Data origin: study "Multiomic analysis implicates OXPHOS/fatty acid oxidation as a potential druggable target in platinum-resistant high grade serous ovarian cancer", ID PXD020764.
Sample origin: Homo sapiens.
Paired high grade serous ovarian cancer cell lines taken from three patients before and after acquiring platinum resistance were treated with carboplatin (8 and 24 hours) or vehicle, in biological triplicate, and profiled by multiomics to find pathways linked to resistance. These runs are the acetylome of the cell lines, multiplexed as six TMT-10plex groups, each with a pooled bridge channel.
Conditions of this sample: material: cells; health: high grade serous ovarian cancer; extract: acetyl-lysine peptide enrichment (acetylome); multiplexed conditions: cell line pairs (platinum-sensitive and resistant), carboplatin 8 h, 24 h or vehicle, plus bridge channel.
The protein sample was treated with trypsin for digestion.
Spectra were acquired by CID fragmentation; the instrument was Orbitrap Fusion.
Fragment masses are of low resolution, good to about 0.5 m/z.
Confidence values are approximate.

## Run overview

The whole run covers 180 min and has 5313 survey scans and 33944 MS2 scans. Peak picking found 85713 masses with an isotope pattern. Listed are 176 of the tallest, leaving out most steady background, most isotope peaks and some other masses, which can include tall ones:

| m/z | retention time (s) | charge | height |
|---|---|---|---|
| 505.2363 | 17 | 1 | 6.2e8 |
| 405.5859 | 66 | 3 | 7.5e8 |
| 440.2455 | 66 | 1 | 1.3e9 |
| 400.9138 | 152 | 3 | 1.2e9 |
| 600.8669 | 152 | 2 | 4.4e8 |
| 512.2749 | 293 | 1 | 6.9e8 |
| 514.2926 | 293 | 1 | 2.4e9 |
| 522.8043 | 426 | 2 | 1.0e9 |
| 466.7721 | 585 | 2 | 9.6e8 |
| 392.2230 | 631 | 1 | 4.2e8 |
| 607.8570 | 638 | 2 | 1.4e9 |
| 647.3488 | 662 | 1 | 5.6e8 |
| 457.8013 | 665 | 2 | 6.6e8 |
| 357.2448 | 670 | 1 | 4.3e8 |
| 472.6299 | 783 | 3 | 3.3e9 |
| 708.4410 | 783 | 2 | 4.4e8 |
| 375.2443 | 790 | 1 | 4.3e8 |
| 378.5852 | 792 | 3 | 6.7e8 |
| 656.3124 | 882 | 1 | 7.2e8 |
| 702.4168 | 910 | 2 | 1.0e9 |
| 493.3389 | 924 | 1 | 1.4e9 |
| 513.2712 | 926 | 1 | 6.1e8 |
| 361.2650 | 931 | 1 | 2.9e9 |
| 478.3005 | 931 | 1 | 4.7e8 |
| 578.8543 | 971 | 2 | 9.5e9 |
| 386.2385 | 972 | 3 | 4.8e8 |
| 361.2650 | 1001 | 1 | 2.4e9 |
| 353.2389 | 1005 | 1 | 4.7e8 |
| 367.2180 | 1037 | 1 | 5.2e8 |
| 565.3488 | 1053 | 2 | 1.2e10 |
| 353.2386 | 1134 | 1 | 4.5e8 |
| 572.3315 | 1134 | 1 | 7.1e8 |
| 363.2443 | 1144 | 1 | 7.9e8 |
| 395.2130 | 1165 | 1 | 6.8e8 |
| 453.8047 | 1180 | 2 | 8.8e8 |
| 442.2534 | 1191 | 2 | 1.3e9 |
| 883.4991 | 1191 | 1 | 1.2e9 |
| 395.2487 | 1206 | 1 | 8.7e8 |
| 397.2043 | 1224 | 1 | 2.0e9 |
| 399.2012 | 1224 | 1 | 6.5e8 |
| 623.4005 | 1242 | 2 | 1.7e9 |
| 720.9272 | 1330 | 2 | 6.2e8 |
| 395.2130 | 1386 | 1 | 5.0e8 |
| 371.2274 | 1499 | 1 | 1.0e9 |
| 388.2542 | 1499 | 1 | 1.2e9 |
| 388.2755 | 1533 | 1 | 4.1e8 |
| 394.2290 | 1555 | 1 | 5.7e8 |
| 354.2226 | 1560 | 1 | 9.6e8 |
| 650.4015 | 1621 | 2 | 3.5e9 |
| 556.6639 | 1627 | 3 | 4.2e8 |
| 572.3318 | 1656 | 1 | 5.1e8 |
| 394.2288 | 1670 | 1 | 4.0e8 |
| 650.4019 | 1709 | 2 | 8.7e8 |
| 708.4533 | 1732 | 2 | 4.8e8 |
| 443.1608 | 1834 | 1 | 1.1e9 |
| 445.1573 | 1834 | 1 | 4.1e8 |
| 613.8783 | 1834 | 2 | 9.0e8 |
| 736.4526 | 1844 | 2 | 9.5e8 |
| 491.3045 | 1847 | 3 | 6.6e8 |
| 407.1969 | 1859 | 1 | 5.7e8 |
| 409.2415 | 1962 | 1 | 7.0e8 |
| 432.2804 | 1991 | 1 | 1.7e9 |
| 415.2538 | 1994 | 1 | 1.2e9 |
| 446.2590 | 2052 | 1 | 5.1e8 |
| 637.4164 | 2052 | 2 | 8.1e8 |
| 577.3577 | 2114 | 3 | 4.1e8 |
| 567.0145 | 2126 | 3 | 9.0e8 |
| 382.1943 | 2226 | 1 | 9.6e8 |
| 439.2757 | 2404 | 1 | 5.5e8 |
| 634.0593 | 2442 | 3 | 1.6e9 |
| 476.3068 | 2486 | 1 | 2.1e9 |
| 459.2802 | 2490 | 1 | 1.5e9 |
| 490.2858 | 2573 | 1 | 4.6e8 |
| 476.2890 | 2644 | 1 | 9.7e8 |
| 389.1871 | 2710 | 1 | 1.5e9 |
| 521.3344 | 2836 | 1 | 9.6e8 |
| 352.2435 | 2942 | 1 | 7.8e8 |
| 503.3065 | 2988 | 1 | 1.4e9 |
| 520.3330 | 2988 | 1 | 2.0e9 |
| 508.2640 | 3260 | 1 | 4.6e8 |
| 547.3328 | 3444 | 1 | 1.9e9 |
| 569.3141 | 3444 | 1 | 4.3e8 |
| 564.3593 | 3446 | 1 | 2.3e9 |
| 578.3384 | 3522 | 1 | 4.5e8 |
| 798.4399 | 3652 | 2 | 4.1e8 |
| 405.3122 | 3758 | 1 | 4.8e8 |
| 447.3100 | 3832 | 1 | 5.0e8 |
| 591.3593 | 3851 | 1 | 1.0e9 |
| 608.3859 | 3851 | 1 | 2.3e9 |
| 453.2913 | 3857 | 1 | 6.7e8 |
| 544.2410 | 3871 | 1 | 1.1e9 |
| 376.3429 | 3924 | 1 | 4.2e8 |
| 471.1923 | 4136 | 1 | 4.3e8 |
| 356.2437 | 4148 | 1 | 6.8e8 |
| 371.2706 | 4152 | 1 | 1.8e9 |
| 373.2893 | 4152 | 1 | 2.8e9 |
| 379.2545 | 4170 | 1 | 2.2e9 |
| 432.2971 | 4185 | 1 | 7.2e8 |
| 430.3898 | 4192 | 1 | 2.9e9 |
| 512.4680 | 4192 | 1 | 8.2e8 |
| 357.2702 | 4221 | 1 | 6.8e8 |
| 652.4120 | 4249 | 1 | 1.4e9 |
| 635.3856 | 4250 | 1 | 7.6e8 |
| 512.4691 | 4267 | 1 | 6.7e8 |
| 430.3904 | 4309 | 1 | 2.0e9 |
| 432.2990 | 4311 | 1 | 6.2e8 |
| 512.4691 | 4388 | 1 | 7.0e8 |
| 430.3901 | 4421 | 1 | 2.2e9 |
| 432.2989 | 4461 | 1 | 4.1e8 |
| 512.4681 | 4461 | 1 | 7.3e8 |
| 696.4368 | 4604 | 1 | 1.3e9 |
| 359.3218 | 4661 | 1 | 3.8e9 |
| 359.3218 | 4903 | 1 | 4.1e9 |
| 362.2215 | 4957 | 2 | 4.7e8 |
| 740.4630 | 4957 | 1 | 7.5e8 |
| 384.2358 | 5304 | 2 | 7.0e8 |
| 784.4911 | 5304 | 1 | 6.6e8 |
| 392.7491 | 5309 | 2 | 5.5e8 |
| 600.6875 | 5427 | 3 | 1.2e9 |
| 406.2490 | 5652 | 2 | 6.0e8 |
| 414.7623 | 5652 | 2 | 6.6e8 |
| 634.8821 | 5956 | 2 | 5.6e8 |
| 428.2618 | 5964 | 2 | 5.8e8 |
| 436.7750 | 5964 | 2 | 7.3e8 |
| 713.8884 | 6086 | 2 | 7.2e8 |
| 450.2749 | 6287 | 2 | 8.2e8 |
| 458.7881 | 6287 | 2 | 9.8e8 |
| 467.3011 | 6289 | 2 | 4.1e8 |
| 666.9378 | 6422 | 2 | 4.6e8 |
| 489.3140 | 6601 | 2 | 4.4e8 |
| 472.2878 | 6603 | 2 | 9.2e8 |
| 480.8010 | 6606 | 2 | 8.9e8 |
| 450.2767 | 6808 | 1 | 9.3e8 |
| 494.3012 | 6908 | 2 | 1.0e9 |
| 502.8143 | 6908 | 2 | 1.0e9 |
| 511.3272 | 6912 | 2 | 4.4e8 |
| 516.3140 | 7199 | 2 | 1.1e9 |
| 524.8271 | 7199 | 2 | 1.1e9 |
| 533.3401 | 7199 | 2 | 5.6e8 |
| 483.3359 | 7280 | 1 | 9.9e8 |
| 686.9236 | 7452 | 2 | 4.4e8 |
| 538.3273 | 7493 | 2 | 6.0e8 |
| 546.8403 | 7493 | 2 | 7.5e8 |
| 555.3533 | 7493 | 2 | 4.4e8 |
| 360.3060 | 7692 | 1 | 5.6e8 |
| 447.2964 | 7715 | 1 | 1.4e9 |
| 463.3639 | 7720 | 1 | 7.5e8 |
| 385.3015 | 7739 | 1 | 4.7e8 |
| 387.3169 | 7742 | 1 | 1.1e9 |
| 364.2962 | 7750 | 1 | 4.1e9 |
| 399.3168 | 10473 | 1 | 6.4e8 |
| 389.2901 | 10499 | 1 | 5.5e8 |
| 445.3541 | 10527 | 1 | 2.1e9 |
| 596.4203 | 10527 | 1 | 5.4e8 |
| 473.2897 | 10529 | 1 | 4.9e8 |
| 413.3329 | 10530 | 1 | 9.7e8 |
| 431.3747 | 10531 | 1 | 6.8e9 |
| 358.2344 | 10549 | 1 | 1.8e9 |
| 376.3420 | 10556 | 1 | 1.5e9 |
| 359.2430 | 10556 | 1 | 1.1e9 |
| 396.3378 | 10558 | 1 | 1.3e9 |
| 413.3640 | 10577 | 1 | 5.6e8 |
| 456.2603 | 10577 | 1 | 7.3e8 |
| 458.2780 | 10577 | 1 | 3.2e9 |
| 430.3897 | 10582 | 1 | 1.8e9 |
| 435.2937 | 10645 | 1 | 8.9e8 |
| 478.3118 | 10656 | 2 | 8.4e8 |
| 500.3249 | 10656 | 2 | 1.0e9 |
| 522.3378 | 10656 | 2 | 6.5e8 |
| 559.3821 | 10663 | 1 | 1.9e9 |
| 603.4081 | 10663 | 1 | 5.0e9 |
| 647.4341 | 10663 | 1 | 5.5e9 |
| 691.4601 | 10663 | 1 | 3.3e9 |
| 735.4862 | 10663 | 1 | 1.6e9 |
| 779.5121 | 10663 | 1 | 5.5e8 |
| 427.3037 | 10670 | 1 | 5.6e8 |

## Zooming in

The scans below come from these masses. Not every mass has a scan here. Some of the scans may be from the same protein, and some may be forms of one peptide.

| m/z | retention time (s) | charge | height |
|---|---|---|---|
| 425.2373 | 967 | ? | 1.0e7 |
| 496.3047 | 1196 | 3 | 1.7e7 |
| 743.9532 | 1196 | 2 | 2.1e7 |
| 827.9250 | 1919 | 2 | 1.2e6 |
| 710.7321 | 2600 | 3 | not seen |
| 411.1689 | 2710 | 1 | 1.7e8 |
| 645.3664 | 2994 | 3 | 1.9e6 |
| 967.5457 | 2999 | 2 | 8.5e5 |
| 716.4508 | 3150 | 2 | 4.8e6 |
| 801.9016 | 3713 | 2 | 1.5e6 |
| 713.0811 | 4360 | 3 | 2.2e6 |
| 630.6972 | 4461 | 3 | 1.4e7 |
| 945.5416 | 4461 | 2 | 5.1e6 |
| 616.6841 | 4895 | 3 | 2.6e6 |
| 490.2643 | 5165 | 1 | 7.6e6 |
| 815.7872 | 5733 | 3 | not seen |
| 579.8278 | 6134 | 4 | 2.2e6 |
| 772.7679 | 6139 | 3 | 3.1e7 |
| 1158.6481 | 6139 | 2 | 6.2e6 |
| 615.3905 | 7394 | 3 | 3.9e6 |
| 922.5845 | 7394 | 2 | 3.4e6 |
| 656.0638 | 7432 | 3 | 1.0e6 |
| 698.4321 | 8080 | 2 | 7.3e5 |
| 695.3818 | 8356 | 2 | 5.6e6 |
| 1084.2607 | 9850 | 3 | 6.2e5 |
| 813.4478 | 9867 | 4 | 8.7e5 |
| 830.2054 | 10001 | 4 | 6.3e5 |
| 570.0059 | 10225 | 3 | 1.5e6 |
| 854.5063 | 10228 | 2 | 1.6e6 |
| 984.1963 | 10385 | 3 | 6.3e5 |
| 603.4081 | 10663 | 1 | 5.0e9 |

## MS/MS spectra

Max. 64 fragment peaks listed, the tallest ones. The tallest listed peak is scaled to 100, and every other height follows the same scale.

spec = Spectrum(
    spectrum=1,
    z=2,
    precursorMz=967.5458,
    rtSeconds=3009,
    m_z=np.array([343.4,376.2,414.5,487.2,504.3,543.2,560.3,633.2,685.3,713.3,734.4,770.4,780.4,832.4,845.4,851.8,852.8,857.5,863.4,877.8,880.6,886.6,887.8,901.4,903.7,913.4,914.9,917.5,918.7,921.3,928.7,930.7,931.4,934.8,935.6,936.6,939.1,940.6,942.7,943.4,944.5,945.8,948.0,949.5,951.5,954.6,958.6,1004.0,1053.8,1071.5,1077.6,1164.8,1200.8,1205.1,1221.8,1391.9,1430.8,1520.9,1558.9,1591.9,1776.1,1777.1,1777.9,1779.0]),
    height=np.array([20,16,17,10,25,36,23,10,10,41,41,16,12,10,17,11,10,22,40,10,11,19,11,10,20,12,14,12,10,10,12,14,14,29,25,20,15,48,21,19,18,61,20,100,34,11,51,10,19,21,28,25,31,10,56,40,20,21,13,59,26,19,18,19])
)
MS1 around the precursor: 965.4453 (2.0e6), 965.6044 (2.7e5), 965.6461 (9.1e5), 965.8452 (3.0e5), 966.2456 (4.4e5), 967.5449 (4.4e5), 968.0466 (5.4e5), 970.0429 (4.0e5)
Explained peaks: 343.4 -> b1, 376.2 -> y1, 414.5 -> b2, 504.3 -> y2, 543.2 -> b3, 633.2 -> y3, 713.3 -> b4, 734.4 -> y4, 770.4 -> b5, 857.5 -> b6, 863.4 -> y5, 940.6 -> b7-H2O, 1071.5 -> b8, 1077.6 -> y7, 1164.8 -> y8, 1200.8 -> b9, 1221.8 -> y9, 1391.9 -> y10, 1430.8 -> b11, 1520.9 -> y11, 1558.9 -> b12, 1591.9 -> y12
Sequences that fit:
* [TMT6plex]-IAEK[Acetyl]GSTIETEQK[TMT6plex] (prob. 0.99)
From: Protein enabled homolog (ENAH, Q8N8S7)

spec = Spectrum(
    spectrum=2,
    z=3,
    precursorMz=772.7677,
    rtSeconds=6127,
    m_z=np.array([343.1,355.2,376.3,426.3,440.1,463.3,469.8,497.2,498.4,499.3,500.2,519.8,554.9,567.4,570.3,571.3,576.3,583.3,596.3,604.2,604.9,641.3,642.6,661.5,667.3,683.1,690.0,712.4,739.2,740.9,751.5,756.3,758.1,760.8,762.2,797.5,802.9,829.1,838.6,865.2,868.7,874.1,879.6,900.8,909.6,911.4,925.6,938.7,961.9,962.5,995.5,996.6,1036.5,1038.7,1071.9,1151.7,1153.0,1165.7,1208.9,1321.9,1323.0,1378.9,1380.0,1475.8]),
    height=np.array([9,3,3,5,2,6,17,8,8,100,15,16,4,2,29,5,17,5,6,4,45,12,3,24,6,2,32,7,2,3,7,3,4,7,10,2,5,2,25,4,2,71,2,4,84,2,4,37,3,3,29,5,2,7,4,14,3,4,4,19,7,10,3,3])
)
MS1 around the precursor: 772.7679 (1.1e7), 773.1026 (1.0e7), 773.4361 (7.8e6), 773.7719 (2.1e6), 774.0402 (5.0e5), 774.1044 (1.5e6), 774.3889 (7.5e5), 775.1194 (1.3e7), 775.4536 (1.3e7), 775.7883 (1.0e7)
Explained peaks: 343.1 -> b1, 469.8 -> y9++, 497.2 -> b3, 498.4 -> y10++, 499.3 -> y4, 500.2 -> y4 13C, 519.8 -> b9++, 554.9 -> y11++, 570.3 -> y5, 571.3 -> y5 13C, 576.3 -> b10++, 583.3 -> y12++, 604.9 -> b11++, 641.3 -> y6, 661.5 -> b12++, 690.0 -> b13++, 712.4 -> y7, 797.5 -> b6, 838.6 -> b16++, 874.1 -> b17++, 909.6 -> b18++, 925.6 -> b8, 938.7 -> y9 or y20++, 995.5 -> y10, 996.6 -> y10 13C, 1038.7 -> b9, 1151.7 -> b10, 1165.7 -> y12, 1321.9 -> b12, 1323.0 -> b12 13C, 1378.9 -> b13, 1380.0 -> b13 13C, 1475.8 -> b14
Sequences that fit:
* [TMT6plex]-LPGEGNAGLLGLGPEAAAPGK[Acetyl]R (prob. 0.99)
From: Bromodomain-containing protein 2 (BRD2, P25440)

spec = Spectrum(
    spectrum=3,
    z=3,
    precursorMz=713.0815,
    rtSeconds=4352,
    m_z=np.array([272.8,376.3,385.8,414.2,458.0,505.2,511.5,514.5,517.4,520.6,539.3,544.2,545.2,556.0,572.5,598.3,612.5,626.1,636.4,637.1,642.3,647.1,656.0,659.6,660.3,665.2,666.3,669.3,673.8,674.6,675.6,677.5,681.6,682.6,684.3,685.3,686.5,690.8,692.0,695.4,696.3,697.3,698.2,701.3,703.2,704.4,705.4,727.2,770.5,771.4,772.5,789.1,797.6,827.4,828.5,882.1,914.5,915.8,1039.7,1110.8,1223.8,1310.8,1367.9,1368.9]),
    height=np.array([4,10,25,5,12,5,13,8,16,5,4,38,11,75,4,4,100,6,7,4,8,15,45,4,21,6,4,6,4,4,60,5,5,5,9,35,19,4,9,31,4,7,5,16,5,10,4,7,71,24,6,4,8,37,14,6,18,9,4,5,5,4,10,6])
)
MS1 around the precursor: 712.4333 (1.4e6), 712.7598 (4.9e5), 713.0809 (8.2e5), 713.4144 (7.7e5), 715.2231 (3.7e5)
Explained peaks: 272.8 -> y3++, 376.3 -> y1, 385.8 -> y5++, 458.0 -> y7++, 511.5 -> b8-H2O++, 514.5 -> y8++, 517.4 -> b3, 520.6 -> b8++, 544.2 -> y3, 545.2 -> y3 13C, 556.0 -> b9++, 612.5 -> b10++, 647.1 -> b11-H2O++, 656.0 -> b11++, 675.6 -> b12-H2O++, 684.3 -> b12++, 685.3 -> b5, 686.5 -> b5 13C, 727.2 -> y12++, 770.5 -> y5, 771.4 -> y5 13C, 797.6 -> b14++, 827.4 -> y6, 828.5 -> y6 13C, 914.5 -> y7, 1039.7 -> b8, 1110.8 -> b9, 1223.8 -> b10, 1310.8 -> b11, 1367.9 -> b12, 1368.9 -> b12 13C
Sequences that fit:
* [TMT6plex]-SSLPAPSK[Acetyl]ALSGPEPAK[TMT6plex] (prob. 0.99)
From: AF4/FMR2 family member 1 (AFF1, P51825)

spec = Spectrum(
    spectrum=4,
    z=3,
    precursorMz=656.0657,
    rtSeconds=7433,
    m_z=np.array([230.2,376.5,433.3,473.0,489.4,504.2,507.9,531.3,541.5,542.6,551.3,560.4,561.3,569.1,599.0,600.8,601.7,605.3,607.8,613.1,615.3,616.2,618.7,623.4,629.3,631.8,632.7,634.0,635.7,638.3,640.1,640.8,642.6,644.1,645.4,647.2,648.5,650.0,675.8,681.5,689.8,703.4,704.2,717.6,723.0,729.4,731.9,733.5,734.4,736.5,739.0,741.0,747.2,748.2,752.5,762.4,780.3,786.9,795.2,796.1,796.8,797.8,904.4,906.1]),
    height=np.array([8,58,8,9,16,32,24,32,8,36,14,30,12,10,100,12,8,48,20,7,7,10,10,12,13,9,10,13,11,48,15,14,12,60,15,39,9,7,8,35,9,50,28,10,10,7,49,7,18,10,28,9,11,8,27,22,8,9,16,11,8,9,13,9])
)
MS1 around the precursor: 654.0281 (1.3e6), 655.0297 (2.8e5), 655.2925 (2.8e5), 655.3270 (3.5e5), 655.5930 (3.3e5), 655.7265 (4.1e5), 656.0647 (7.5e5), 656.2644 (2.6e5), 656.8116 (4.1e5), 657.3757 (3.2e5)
Explained peaks: 376.5 -> y1, 433.3 -> y5++, 504.2 -> y2, 507.9 -> b7++, 542.6 -> b8-H2O++, 551.3 -> b8++, 599.0 -> b9-H2O++, 605.3 -> y3, 681.5 -> b10++, 729.4 -> b4-H2O, 731.9 -> b11++, 734.4 -> y4-H2O, 752.5 -> y4
Sequences that fit:
* [TMT6plex]-AK[Acetyl]LYPVASLFTQK[TMT6plex] (prob. 0.99)
From: Pyruvate dehydrogenase phosphatase regulatory subunit, mitochondrial (PDPR, Q8NCN5)

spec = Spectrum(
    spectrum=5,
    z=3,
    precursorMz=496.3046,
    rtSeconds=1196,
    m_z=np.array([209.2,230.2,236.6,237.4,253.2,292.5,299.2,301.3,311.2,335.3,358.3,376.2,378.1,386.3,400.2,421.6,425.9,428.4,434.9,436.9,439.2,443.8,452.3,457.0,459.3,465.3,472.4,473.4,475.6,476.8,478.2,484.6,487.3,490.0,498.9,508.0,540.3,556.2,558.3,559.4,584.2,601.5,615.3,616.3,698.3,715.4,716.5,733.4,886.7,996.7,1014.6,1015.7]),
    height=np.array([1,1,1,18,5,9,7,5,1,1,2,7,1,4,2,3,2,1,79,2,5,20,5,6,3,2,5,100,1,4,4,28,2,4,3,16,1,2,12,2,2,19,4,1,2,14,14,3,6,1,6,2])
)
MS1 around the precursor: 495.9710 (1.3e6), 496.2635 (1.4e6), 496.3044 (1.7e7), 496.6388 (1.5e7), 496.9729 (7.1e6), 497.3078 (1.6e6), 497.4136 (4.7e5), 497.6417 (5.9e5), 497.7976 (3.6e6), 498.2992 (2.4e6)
Explained peaks: 237.4 -> y2++, 299.2 -> b4-H2O++, 301.3 -> y3++, 376.2 -> y1, 386.3 -> y4++, 434.9 -> b6-H2O++, 443.8 -> b6++, 459.3 -> b2, 465.3 -> y6++, 473.4 -> y2, 498.9 -> b7-H2O++, 508.0 -> b7++, 558.3 -> b3, 559.4 -> b3 13C, 601.5 -> y3, 615.3 -> b4, 616.3 -> b4 13C, 886.7 -> b6, 1014.6 -> b7, 1015.7 -> b7 13C
Sequences that fit:
* [TMT6plex]-QTVGTK[Acetyl]QPK[TMT6plex] (prob. 0.99)
From: AF4/FMR2 family member 1 (AFF1, P51825)

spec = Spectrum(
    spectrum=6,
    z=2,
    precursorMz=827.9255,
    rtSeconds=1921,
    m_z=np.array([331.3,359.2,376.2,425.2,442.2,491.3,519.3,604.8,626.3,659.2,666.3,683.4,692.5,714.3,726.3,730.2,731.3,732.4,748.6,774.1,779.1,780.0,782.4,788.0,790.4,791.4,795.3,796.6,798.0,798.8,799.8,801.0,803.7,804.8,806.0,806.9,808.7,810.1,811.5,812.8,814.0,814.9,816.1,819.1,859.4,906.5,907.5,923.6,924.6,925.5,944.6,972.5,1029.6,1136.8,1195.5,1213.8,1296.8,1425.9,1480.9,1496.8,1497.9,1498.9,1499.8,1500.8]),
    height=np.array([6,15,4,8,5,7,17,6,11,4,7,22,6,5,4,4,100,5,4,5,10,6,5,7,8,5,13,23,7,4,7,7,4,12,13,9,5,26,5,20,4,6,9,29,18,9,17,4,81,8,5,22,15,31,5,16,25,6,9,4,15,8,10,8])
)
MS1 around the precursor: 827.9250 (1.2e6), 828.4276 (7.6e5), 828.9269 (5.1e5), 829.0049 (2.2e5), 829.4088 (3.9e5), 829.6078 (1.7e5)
Explained peaks: 331.3 -> a1, 359.2 -> b1, 425.2 -> y3-NH3, 442.2 -> y3, 491.3 -> a2, 519.3 -> b2, 626.3 -> y5, 666.3 -> y6-NH3, 683.4 -> y6, 714.3 -> b4-NH3, 731.3 -> b4, 732.4 -> b4 13C, 796.6 -> y7, 819.1 -> prec-H2O++, 859.4 -> b5, 906.5 -> y8-H2O, 907.5 -> y8-NH3, 924.6 -> y8, 925.5 -> y8 13C, 944.6 -> a6, 972.5 -> b6, 1029.6 -> b7, 1136.8 -> y10, 1195.5 -> b9-H2O, 1213.8 -> b9, 1296.8 -> y11, 1480.9 -> b11
Sequences that fit:
* [TMT6plex]-EC[Carbamidomethyl]PDQLGPSPK[Acetyl]R (prob. 0.99)
From: Nuclear receptor coactivator 2 (NCOA2, Q15596)

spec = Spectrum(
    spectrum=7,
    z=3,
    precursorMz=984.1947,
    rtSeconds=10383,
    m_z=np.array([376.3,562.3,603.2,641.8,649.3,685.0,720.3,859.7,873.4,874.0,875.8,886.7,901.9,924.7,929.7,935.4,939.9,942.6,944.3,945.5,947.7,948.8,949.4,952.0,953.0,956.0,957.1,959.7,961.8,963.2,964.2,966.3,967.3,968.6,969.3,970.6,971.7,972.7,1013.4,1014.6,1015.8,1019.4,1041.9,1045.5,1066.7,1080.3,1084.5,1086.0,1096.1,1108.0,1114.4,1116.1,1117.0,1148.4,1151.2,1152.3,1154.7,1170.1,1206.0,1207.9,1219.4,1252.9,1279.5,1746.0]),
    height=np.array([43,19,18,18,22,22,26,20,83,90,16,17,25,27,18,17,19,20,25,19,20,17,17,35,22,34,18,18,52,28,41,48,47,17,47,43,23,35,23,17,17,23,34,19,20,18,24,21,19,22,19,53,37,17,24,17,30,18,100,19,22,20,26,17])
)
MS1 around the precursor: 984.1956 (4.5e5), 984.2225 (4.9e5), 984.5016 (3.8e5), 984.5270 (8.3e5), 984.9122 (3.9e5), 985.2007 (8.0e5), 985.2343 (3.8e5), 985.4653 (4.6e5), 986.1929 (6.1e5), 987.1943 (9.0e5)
Explained peaks: 376.3 -> y1, 562.3 -> y2, 641.8 -> b11++, 649.3 -> y3, 685.0 -> y9++, 720.3 -> y4, 873.4 -> b14++, 956.0 -> y14++, 961.8 -> y6, 1116.1 -> b18++, 1154.7 -> b9, 1206.0 -> y8, 1279.5 -> b21-H2O++, 1746.0 -> b14
Sequences that fit:
* [TMT6plex]-EPLGVC[Carbamidomethyl]VGIGAWNYPFQIASWK[TMT6plex] (prob. 0.90)
From: 4-trimethylaminobutyraldehyde dehydrogenase (ALDH9A1, P49189)

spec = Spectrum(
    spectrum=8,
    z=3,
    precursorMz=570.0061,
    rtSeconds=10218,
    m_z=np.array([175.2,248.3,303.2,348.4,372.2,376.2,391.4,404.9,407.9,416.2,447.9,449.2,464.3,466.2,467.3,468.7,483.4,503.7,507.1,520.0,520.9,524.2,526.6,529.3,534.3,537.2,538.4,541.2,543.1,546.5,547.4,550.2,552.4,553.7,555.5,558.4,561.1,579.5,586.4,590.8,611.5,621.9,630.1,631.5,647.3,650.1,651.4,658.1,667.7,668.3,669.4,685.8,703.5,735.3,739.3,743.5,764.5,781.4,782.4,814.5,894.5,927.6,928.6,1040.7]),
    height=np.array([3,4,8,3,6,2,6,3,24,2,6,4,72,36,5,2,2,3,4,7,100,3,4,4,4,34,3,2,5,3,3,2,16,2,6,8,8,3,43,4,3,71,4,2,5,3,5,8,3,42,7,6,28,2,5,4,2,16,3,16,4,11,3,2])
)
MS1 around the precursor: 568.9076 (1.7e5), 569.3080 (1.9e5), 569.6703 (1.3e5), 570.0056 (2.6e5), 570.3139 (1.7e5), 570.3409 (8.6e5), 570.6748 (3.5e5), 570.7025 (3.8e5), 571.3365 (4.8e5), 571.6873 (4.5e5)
Explained peaks: 175.2 -> y1, 303.2 -> y2 or a1, 407.9 -> b6++, 447.9 -> y7++, 464.3 -> b7++, 466.2 -> y3, 467.3 -> y3 13C, 483.4 -> y8++, 520.9 -> b8++, 537.2 -> y4, 538.4 -> y4 13C, 586.4 -> b9++, 621.9 -> b10++, 668.3 -> y5, 669.4 -> y5 13C, 703.5 -> b11++, 743.5 -> b5, 781.4 -> y6, 782.4 -> y6 13C, 814.5 -> b6, 894.5 -> y7, 927.6 -> b7, 928.6 -> b7 13C, 1040.7 -> b8
Sequences that fit:
* [TMT6plex]-TVSLLALIMAYQR (prob. 0.99)
From: General transcription and DNA repair factor IIH helicase subunit XPD (ERCC2, P18074)

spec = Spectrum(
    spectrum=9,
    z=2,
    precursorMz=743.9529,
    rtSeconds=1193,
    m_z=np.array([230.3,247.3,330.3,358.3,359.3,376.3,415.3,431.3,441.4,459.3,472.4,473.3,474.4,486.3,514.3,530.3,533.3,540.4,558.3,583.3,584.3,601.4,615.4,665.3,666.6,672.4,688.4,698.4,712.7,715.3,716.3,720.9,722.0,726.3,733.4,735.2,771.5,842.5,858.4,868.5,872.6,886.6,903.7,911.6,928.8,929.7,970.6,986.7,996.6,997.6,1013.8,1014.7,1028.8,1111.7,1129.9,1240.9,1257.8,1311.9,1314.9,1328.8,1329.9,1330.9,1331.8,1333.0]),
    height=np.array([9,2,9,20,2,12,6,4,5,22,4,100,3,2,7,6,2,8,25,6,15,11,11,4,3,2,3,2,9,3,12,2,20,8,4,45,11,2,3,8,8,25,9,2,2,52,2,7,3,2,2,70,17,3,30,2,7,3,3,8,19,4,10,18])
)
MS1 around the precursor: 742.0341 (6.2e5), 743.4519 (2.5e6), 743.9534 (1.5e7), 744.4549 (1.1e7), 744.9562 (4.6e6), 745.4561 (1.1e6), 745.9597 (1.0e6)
Same neutral mass as scan 5, at another charge and at about the same time. Shared peaks include that scan's b2, b3, b4, b6, b7, y1, y2 and y3.
Explained peaks: 330.3 -> a1, 358.3 -> b1, 376.3 -> y1, 431.3 -> a2, 441.4 -> b2-H2O, 459.3 -> b2, 473.3 -> y2, 474.4 -> y2 13C, 530.3 -> a3, 540.4 -> b3-H2O, 558.3 -> b3, 583.3 -> y3-H2O, 584.3 -> y3-NH3, 601.4 -> y3, 615.4 -> b4, 688.4 -> a5, 698.4 -> b5-H2O, 716.3 -> b5, 735.2 -> prec-H2O++, 771.5 -> y4, 868.5 -> b6-H2O, 872.6 -> y5, 886.6 -> b6, 911.6 -> y6-H2O, 929.7 -> y6, 986.7 -> a7, 996.6 -> b7-H2O, 1014.7 -> b7, 1028.8 -> y7, 1129.9 -> y8
Sequences that fit:
* [TMT6plex]-QTVGTK[Acetyl]QPK[TMT6plex] (prob. 0.99)
From: AF4/FMR2 family member 1 (AFF1, P51825)

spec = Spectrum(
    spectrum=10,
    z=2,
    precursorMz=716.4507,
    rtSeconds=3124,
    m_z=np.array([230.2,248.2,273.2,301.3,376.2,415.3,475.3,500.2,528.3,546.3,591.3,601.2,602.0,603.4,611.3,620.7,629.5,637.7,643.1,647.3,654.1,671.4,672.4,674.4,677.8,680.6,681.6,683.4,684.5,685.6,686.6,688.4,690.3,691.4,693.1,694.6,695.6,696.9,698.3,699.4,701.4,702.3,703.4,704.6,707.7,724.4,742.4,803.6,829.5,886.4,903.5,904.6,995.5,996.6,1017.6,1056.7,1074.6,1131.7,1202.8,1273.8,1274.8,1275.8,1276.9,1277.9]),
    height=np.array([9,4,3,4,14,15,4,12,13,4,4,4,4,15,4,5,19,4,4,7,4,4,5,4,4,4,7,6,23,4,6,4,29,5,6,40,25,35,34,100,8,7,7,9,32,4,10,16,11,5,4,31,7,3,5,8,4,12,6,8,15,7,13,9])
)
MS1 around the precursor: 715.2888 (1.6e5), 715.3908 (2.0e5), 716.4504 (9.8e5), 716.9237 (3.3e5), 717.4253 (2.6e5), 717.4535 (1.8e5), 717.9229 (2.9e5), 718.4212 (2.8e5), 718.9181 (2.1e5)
Explained peaks: 273.2 -> a1, 301.3 -> b1, 376.2 -> y1, 415.3 -> b2, 500.2 -> a3, 528.3 -> b3, 546.3 -> y2, 603.4 -> y3, 611.3 -> b4-H2O, 629.5 -> b4, 672.4 -> y4-H2O, 690.3 -> y4, 691.4 -> y4 13C, 707.7 -> prec-H2O++, 724.4 -> b5-H2O, 742.4 -> b5, 803.6 -> y5, 829.5 -> b6, 904.6 -> y6, 1017.6 -> y7, 1056.7 -> b8, 1131.7 -> y8
Sequences that fit:
* [TMT6plex]-ANITLSGK[Acetyl]K[TMT6plex] (prob. 0.99)
From: Uncharacterized protein C11orf98 (C11orf98, E9PRG8)

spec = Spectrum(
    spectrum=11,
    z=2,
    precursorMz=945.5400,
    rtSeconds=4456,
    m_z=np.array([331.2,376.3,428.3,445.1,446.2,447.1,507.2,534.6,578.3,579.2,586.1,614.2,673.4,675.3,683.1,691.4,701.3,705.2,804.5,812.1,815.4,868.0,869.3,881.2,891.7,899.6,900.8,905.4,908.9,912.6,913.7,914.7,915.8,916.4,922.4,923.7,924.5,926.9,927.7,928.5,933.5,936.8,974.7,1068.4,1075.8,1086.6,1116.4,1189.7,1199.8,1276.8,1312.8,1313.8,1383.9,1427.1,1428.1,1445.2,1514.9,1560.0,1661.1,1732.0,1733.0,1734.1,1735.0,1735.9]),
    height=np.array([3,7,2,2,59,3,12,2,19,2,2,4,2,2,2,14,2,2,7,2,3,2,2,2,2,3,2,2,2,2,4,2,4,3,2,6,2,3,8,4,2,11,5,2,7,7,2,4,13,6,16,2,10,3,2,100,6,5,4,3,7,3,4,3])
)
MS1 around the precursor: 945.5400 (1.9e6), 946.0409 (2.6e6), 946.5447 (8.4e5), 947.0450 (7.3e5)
Explained peaks: 331.2 -> b1, 376.3 -> y1, 428.3 -> b2-H2O, 446.2 -> b2, 447.1 -> b2 13C, 507.2 -> y2, 578.3 -> y3, 579.2 -> y3 13C, 614.2 -> b4, 691.4 -> y4, 701.3 -> b5, 804.5 -> y5, 815.4 -> b6, 899.6 -> b7-NH3, 916.4 -> b7, 936.8 -> prec-H2O++, 974.7 -> y6, 1075.8 -> y7, 1086.6 -> b8, 1189.7 -> y8, 1199.8 -> b9, 1276.8 -> y9, 1312.8 -> b10, 1313.8 -> b10 13C, 1383.9 -> b11, 1427.1 -> y11-H2O, 1428.1 -> y11-H2O 13C, 1445.2 -> y11, 1514.9 -> b12, 1560.0 -> y12
Sequences that fit:
* [TMT6plex]-TDPASNTK[Acetyl]LIAMK[TMT6plex] (prob. 0.99)
From: Nuclear receptor coactivator 2 (NCOA2, Q15596)

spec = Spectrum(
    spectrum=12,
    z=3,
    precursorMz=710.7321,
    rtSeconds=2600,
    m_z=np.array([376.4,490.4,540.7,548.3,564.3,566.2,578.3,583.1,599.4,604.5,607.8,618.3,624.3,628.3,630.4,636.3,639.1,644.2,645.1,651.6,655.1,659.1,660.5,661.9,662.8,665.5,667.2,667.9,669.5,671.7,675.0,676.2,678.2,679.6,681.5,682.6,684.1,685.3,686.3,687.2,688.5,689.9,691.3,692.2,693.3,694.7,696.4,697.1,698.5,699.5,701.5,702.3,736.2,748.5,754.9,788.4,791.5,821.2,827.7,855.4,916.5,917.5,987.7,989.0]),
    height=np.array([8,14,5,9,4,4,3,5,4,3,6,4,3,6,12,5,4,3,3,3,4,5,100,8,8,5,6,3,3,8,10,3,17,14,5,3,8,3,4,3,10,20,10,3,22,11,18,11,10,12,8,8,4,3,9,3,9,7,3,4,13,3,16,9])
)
Explained peaks: 376.4 -> y1, 490.4 -> y2, 660.5 -> y3, 788.4 -> y5, 791.5 -> y12-H2O++, 821.2 -> b13++, 916.5 -> b6, 917.5 -> b6 13C
Sequences that fit:
* [TMT6plex]-TTVQQEPLESGAK[Acetyl]NK[TMT6plex] (prob. 0.90)
From: YLP motif-containing protein 1 (YLPM1, P49750)

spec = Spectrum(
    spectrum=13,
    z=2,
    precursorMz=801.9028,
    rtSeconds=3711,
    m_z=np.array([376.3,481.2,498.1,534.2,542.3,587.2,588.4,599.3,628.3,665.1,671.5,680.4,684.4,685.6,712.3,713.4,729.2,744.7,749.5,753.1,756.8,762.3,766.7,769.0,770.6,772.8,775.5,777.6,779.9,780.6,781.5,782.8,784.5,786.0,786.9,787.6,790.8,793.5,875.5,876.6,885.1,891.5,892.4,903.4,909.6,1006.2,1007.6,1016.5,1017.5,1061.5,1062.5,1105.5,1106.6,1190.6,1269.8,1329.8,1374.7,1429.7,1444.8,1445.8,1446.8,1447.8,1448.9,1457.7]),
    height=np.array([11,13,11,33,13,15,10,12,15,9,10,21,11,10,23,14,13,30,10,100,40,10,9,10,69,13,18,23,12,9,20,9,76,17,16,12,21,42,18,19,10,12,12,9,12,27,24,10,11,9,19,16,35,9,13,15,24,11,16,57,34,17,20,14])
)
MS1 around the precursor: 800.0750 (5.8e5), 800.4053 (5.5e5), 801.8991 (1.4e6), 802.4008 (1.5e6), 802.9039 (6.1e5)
Explained peaks: 481.2 -> y3-NH3, 498.1 -> y3, 542.3 -> b3, 599.3 -> b4, 712.3 -> b5, 875.5 -> b6, 891.5 -> y6, 1061.5 -> y8, 1105.5 -> b8
Sequences that fit:
* [TMT6plex]-PSQGIYMVYC[Carbamidomethyl]R (prob. 0.75)
* other (prob. 0.25)
From: PHD finger protein 6 (PHF6, Q8IWS0), if the peptide is right

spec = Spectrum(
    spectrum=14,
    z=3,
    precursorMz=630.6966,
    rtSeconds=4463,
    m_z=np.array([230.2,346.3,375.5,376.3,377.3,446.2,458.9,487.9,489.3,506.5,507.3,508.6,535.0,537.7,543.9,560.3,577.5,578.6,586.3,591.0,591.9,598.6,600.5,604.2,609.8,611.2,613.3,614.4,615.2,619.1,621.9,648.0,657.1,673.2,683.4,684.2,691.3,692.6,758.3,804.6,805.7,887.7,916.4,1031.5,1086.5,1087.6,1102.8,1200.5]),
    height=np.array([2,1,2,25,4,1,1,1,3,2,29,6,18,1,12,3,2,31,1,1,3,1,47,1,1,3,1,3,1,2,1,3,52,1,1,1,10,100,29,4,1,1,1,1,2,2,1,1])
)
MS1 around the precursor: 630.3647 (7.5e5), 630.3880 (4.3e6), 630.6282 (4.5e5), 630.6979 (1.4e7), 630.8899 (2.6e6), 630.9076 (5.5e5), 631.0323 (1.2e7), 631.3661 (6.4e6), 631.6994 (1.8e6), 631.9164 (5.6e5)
Same neutral mass as scan 11, in a different charge state and at about the same time. The peaks in common include that scan's b4, b8, y1, y2, y3, y4 and y5.
Explained peaks: 376.3 -> y1, 377.3 -> y1 13C, 489.3 -> y2-H2O, 507.3 -> y2, 535.0 -> b8-H2O++, 543.9 -> b8++, 560.3 -> y3-H2O, 578.6 -> y3, 600.5 -> b9++, 614.4 -> b4, 615.2 -> b4 13C, 648.0 -> b10-H2O++, 657.1 -> b10++, 691.3 -> y4, 692.6 -> b11++, 758.3 -> b12++, 804.6 -> y5, 805.7 -> y5 13C, 1086.5 -> b8
Sequences that fit:
* [TMT6plex]-TDPASNTK[Acetyl]LIAMK[TMT6plex] (prob. 0.99)
From: Nuclear receptor coactivator 2 (NCOA2, Q15596)

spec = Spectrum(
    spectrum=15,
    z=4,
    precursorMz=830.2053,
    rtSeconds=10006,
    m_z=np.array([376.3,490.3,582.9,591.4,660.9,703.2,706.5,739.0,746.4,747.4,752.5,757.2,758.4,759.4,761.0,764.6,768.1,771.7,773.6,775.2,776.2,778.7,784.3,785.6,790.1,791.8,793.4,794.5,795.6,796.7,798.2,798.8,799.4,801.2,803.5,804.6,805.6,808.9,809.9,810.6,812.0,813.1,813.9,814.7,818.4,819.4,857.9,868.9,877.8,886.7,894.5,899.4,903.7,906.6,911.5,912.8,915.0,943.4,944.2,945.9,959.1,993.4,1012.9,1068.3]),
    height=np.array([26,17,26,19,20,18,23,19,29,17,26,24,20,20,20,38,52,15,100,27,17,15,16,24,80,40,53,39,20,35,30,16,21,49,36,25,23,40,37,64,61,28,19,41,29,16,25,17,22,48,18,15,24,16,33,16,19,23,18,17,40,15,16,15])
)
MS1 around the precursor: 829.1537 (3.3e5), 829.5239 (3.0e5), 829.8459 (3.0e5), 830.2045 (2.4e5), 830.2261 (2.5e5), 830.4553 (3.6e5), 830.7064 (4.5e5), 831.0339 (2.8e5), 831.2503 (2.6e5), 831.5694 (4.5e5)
Explained peaks: 376.3 -> y1, 490.3 -> y2, 591.4 -> y3, 706.5 -> y4, 757.2 -> b11++, 773.6 -> y13++, 793.4 -> y5, 810.6 -> b5, 894.5 -> b6-NH3 or y15-H2O++, 903.7 -> y15++, 906.6 -> y6, 911.5 -> b6, 993.4 -> y7
Sequences that fit:
* [TMT6plex]-LLQLLTTK[Acetyl]SDQMEPSPLASSLSDTNK[TMT6plex] (prob. 0.99)
From: Nuclear receptor coactivator 2 (NCOA2, Q15596)

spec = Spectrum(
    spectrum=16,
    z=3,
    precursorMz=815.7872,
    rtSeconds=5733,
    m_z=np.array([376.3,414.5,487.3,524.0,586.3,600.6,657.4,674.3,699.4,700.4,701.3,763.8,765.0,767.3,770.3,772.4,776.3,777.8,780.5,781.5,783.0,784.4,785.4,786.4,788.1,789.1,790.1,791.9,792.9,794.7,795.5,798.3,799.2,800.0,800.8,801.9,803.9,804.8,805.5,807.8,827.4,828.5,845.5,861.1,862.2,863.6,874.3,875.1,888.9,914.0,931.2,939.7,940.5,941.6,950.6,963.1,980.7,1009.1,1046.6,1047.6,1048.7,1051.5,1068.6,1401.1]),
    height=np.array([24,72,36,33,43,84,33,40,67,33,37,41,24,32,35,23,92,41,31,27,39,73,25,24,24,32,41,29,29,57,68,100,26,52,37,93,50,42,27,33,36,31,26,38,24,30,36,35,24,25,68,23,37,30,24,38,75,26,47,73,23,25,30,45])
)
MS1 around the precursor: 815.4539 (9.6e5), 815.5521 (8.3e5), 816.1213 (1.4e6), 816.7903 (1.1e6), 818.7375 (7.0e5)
Explained peaks: 414.5 -> b5++, 487.3 -> y5, 524.0 -> y10++, 586.3 -> y6, 657.4 -> b4, 699.4 -> y7, 827.4 -> b5, 874.3 -> b13++, 940.5 -> b6, 1046.6 -> y10, 1051.5 -> b7-NH3, 1068.6 -> b7
Sequences that fit:
* [TMT6plex]-AEVQK[Acetyl]LQMEAPHIIVGTPGR (prob. 0.90)
From: Eukaryotic initiation factor 4A-I (EIF4A1, P60842)

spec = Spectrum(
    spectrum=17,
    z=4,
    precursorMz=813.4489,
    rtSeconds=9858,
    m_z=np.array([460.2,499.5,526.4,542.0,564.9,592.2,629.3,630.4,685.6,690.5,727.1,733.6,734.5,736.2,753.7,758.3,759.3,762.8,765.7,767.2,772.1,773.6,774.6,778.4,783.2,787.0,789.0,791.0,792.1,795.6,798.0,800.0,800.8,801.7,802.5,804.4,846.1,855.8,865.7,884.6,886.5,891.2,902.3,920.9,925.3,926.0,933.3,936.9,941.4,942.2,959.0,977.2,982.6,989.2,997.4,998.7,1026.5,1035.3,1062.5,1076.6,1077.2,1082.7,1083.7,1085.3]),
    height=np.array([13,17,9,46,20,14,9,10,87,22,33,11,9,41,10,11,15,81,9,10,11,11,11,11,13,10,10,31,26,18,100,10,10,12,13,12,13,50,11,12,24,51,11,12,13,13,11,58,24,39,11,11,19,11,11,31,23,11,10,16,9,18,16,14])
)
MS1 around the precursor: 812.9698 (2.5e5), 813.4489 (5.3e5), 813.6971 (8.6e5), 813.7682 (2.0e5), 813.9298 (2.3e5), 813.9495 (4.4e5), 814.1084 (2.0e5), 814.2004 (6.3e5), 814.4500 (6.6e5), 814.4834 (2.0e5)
Explained peaks: 460.2 -> y4, 542.0 -> y10++, 630.4 -> y5, 758.3 -> y6, 791.0 -> y15++, 855.8 -> y16++, 884.6 -> b6, 886.5 -> y8, 891.2 -> y17++, 936.9 -> b15++, 997.4 -> b7, 1082.7 -> y10, 1083.7 -> y10 13C, 1085.3 -> b18++
Sequences that fit:
* [TMT6plex]-QAIINDLMQLTAENSPVTPVGAQK[Acetyl]TALR (prob. 0.99)
From: Nuclear receptor coactivator 2 (NCOA2, Q15596)

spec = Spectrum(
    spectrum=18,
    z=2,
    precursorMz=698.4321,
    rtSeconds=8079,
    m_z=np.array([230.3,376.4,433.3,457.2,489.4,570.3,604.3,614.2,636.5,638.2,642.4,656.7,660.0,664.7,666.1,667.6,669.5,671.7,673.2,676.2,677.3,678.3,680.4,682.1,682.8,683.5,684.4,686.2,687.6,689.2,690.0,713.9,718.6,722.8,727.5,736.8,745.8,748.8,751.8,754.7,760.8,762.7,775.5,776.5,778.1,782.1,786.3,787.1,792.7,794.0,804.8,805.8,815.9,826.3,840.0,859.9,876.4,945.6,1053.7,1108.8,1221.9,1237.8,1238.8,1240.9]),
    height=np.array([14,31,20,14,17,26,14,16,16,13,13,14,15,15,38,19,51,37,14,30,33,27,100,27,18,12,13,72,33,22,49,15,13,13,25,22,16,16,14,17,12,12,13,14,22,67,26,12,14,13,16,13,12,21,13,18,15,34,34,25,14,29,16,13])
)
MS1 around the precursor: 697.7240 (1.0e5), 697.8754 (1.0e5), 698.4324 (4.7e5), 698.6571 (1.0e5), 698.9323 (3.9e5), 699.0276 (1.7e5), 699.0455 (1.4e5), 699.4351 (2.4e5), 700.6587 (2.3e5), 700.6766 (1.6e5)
Explained peaks: 433.3 -> y3-H2O, 457.2 -> b2, 570.3 -> b3, 614.2 -> y4, 669.5 -> b4, 727.5 -> y5, 826.3 -> y6, 945.6 -> b6, 1053.7 -> y8, 1108.8 -> b7, 1221.9 -> b8
Sequences that fit:
* [TMT6plex]-LNLVIYYLR (prob. 0.99)
From: Intraflagellar transport protein 56 (IFT56, A0AVF1)

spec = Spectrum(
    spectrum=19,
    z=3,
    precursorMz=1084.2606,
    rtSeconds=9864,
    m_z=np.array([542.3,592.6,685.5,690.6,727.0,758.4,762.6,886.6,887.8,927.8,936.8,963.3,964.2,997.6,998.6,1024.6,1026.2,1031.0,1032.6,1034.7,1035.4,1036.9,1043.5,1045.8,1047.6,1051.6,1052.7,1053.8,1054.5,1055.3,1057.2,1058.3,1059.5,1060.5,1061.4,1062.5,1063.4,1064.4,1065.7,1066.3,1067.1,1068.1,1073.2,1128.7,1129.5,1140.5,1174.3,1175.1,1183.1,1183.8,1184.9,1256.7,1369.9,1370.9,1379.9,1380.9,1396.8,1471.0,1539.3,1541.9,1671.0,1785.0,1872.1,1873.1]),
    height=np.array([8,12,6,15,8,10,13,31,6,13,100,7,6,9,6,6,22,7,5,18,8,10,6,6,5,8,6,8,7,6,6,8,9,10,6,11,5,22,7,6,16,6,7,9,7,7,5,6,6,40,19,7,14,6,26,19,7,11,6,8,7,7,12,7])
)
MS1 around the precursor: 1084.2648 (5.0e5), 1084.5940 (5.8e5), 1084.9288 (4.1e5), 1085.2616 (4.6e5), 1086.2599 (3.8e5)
Same neutral mass as scan 17, in a different charge state and at about the same time. Shared peaks include scan 17's b7, b15++, y6 and y8.
Explained peaks: 592.6 -> y11++, 690.6 -> y13++, 758.4 -> y6, 886.6 -> y8, 887.8 -> y8 13C, 927.8 -> b15-H2O++, 936.8 -> b15++, 997.6 -> b7, 998.6 -> b7 13C, 1034.7 -> b17++, 1062.5 -> y20++, 1065.7 -> y10-NH3, 1128.7 -> b8, 1129.5 -> b8 13C, 1174.3 -> b20-H2O++, 1183.8 -> y11, 1184.9 -> y11 13C, 1256.7 -> b9, 1369.9 -> b10, 1370.9 -> b10 13C, 1379.9 -> y13, 1380.9 -> y13 13C, 1471.0 -> b11, 1541.9 -> b12, 1671.0 -> b13, 1785.0 -> b14, 1872.1 -> b15, 1873.1 -> b15 13C
Sequences that fit:
* [TMT6plex]-QAIINDLMQLTAENSPVTPVGAQK[Acetyl]TALR (prob. 0.99)
From: Nuclear receptor coactivator 2 (NCOA2, Q15596)

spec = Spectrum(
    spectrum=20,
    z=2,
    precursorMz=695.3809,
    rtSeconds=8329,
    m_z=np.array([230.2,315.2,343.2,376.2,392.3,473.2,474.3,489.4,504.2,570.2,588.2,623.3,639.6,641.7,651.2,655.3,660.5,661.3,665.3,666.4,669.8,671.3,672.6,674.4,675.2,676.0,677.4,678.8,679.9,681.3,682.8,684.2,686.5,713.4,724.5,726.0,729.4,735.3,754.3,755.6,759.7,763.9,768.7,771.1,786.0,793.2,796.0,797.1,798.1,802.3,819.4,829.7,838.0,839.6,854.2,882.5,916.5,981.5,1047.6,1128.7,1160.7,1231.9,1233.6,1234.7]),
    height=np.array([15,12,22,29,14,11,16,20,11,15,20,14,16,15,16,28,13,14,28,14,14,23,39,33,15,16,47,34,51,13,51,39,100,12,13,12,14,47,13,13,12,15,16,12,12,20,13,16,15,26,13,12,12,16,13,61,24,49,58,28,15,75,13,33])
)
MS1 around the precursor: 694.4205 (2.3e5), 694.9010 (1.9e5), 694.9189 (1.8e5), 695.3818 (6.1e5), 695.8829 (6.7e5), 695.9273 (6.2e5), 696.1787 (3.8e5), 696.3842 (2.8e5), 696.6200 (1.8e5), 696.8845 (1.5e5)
Explained peaks: 315.2 -> a1, 343.2 -> b1, 474.3 -> b2, 570.2 -> b3-H2O, 588.2 -> b3, 655.3 -> y5, 686.5 -> prec-H2O++, 735.3 -> b4, 802.3 -> y6, 882.5 -> b5, 916.5 -> y7, 981.5 -> b6, 1047.6 -> y8, 1128.7 -> b7
Sequences that fit:
* [TMT6plex]-LMNFFVFSR (prob. 0.99)
From: Mesoderm-specific transcript homolog protein (MEST, Q5EB52)

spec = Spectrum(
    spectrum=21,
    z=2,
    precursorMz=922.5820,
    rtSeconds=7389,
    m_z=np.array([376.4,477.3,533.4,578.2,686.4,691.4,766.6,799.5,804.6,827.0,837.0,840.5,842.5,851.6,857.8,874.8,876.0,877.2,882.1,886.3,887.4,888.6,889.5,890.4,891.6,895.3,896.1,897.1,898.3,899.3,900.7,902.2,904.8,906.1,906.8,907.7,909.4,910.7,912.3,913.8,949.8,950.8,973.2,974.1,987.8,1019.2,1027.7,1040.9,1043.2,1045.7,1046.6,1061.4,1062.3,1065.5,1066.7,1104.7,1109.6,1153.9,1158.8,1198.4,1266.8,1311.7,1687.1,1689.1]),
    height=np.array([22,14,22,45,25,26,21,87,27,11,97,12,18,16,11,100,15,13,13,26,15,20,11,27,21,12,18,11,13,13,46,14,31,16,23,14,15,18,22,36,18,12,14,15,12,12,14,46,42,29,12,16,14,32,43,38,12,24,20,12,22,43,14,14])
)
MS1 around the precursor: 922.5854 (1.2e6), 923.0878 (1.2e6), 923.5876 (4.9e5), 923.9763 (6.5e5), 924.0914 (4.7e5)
Explained peaks: 376.4 -> y1, 477.3 -> y2, 578.2 -> y3, 686.4 -> b4, 691.4 -> y4, 799.5 -> b5, 804.6 -> y5, 913.8 -> prec-H2O++, 1027.7 -> y7-H2O, 1040.9 -> b7, 1045.7 -> y7, 1046.6 -> y7 13C, 1158.8 -> y8, 1266.8 -> b9
Sequences that fit:
* [TMT6plex]-GQTK[Acetyl]LLQLLTTK[TMT6plex] (prob. 0.99)
From: Nuclear receptor coactivator 2 (NCOA2, Q15596)

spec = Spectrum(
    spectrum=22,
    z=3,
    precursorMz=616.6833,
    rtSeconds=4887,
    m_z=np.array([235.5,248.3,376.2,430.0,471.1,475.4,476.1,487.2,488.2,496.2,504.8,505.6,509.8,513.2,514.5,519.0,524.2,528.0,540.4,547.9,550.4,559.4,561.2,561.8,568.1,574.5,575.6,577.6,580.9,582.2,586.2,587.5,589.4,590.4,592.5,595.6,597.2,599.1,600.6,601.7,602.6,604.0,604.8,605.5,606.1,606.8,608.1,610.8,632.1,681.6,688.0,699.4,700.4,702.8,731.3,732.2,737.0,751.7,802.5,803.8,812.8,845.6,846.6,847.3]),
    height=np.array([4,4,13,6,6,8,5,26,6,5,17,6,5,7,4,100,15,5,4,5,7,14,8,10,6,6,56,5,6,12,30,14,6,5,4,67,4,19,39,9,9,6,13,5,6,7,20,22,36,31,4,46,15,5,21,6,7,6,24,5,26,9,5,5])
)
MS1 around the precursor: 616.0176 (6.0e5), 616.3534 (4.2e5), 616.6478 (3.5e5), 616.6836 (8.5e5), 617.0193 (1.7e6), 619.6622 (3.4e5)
Compared with scan 16, the neutral mass is about 597.31 Da lighter. Recurring here: that scan's y5, y6, y7 and y10++. Shifted by that mass, divided by the ion's charge: that scan's b13++ to 575.6 (b8++ here).
Explained peaks: 475.4 -> y9++, 487.2 -> y5, 488.2 -> y5 13C, 519.0 -> b7++, 524.2 -> y10++, 559.4 -> y11++, 575.6 -> b8++, 586.2 -> y6, 610.8 -> prec-H2O+++, 632.1 -> b9++, 681.6 -> b10++, 699.4 -> y7, 700.4 -> y7 13C, 731.3 -> b4, 732.2 -> b4 13C, 802.5 -> b5
Sequences that fit:
* [TMT6plex]-LQMEAPHIIVGTPGR (prob. 0.99)
From: Eukaryotic initiation factor 4A-I (EIF4A1, P60842)

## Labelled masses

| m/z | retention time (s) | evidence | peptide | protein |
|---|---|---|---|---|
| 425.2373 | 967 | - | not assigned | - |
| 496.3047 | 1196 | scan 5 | [TMT6plex]-QTVGTK[Acetyl]QPK[TMT6plex] | AFF1 |
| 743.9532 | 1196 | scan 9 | [TMT6plex]-QTVGTK[Acetyl]QPK[TMT6plex] | AFF1 |
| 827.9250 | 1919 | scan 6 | [TMT6plex]-EC[Carbamidomethyl]PDQLGPSPK[Acetyl]R | NCOA2 |
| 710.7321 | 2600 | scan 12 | [TMT6plex]-TTVQQEPLESGAK[Acetyl]NK[TMT6plex] | YLPM1 |
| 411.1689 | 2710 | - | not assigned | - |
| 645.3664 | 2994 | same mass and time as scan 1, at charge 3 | [TMT6plex]-IAEK[Acetyl]GSTIETEQK[TMT6plex] | ENAH |
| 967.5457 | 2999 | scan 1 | [TMT6plex]-IAEK[Acetyl]GSTIETEQK[TMT6plex] | ENAH |
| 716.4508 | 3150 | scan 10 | [TMT6plex]-ANITLSGK[Acetyl]K[TMT6plex] | C11orf98 |
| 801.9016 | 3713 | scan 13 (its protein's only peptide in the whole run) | [TMT6plex]-PSQGIYMVYC[Carbamidomethyl]R (uncertain) | PHF6, if the peptide is right (rests on one peptide) |
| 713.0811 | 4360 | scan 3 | [TMT6plex]-SSLPAPSK[Acetyl]ALSGPEPAK[TMT6plex] | AFF1 |
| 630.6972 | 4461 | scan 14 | [TMT6plex]-TDPASNTK[Acetyl]LIAMK[TMT6plex] | NCOA2 |
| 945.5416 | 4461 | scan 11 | [TMT6plex]-TDPASNTK[Acetyl]LIAMK[TMT6plex] | NCOA2 |
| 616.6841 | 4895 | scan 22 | [TMT6plex]-LQMEAPHIIVGTPGR | EIF4A1 |
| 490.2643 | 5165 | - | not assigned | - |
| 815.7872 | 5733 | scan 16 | [TMT6plex]-AEVQK[Acetyl]LQMEAPHIIVGTPGR | EIF4A1 |
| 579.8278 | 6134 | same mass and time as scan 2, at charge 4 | [TMT6plex]-LPGEGNAGLLGLGPEAAAPGK[Acetyl]R | BRD2 |
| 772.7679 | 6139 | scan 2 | [TMT6plex]-LPGEGNAGLLGLGPEAAAPGK[Acetyl]R | BRD2 |
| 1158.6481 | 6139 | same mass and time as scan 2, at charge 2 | [TMT6plex]-LPGEGNAGLLGLGPEAAAPGK[Acetyl]R | BRD2 |
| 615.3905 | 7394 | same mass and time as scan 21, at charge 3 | [TMT6plex]-GQTK[Acetyl]LLQLLTTK[TMT6plex] | NCOA2 |
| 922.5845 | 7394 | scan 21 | [TMT6plex]-GQTK[Acetyl]LLQLLTTK[TMT6plex] | NCOA2 |
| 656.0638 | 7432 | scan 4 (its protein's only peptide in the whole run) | [TMT6plex]-AK[Acetyl]LYPVASLFTQK[TMT6plex] | PDPR (rests on one peptide) |
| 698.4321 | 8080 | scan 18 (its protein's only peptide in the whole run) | [TMT6plex]-LNLVIYYLR | IFT56 (rests on one peptide) |
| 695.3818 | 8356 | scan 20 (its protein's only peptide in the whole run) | [TMT6plex]-LMNFFVFSR | MEST (rests on one peptide) |
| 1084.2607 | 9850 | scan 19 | [TMT6plex]-QAIINDLMQLTAENSPVTPVGAQK[Acetyl]TALR | NCOA2 |
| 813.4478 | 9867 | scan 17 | [TMT6plex]-QAIINDLMQLTAENSPVTPVGAQK[Acetyl]TALR | NCOA2 |
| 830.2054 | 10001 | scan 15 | [TMT6plex]-LLQLLTTK[Acetyl]SDQMEPSPLASSLSDTNK[TMT6plex] | NCOA2 |
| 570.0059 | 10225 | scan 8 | [TMT6plex]-TVSLLALIMAYQR | ERCC2 |
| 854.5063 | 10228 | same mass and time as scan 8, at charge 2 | [TMT6plex]-TVSLLALIMAYQR | ERCC2 |
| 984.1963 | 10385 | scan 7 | [TMT6plex]-EPLGVC[Carbamidomethyl]VGIGAWNYPFQIASWK[TMT6plex] | ALDH9A1 |
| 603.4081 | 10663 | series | likely an ethoxylated polymer, in a series 44.026 Da apart in neutral mass | - |

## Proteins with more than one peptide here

- Scans 3, 5 and 9: 2 peptides of AF4/FMR2 family member 1 (AFF1, P51825). These scans cover residues 598-606 and 674-690 of its 1210 residues.
- Scans 6, 11, 14, 15, 17, 19 and 21: 5 peptides of Nuclear receptor coactivator 2 (NCOA2, Q15596). These scans cover residues 21-32, 637-666, 773-785 and 837-864 of its 1464 residues.
- Scans 16 and 22: 2 peptides of Eukaryotic initiation factor 4A-I (EIF4A1, P60842). These scans cover residues 142-161 of its 406 residues.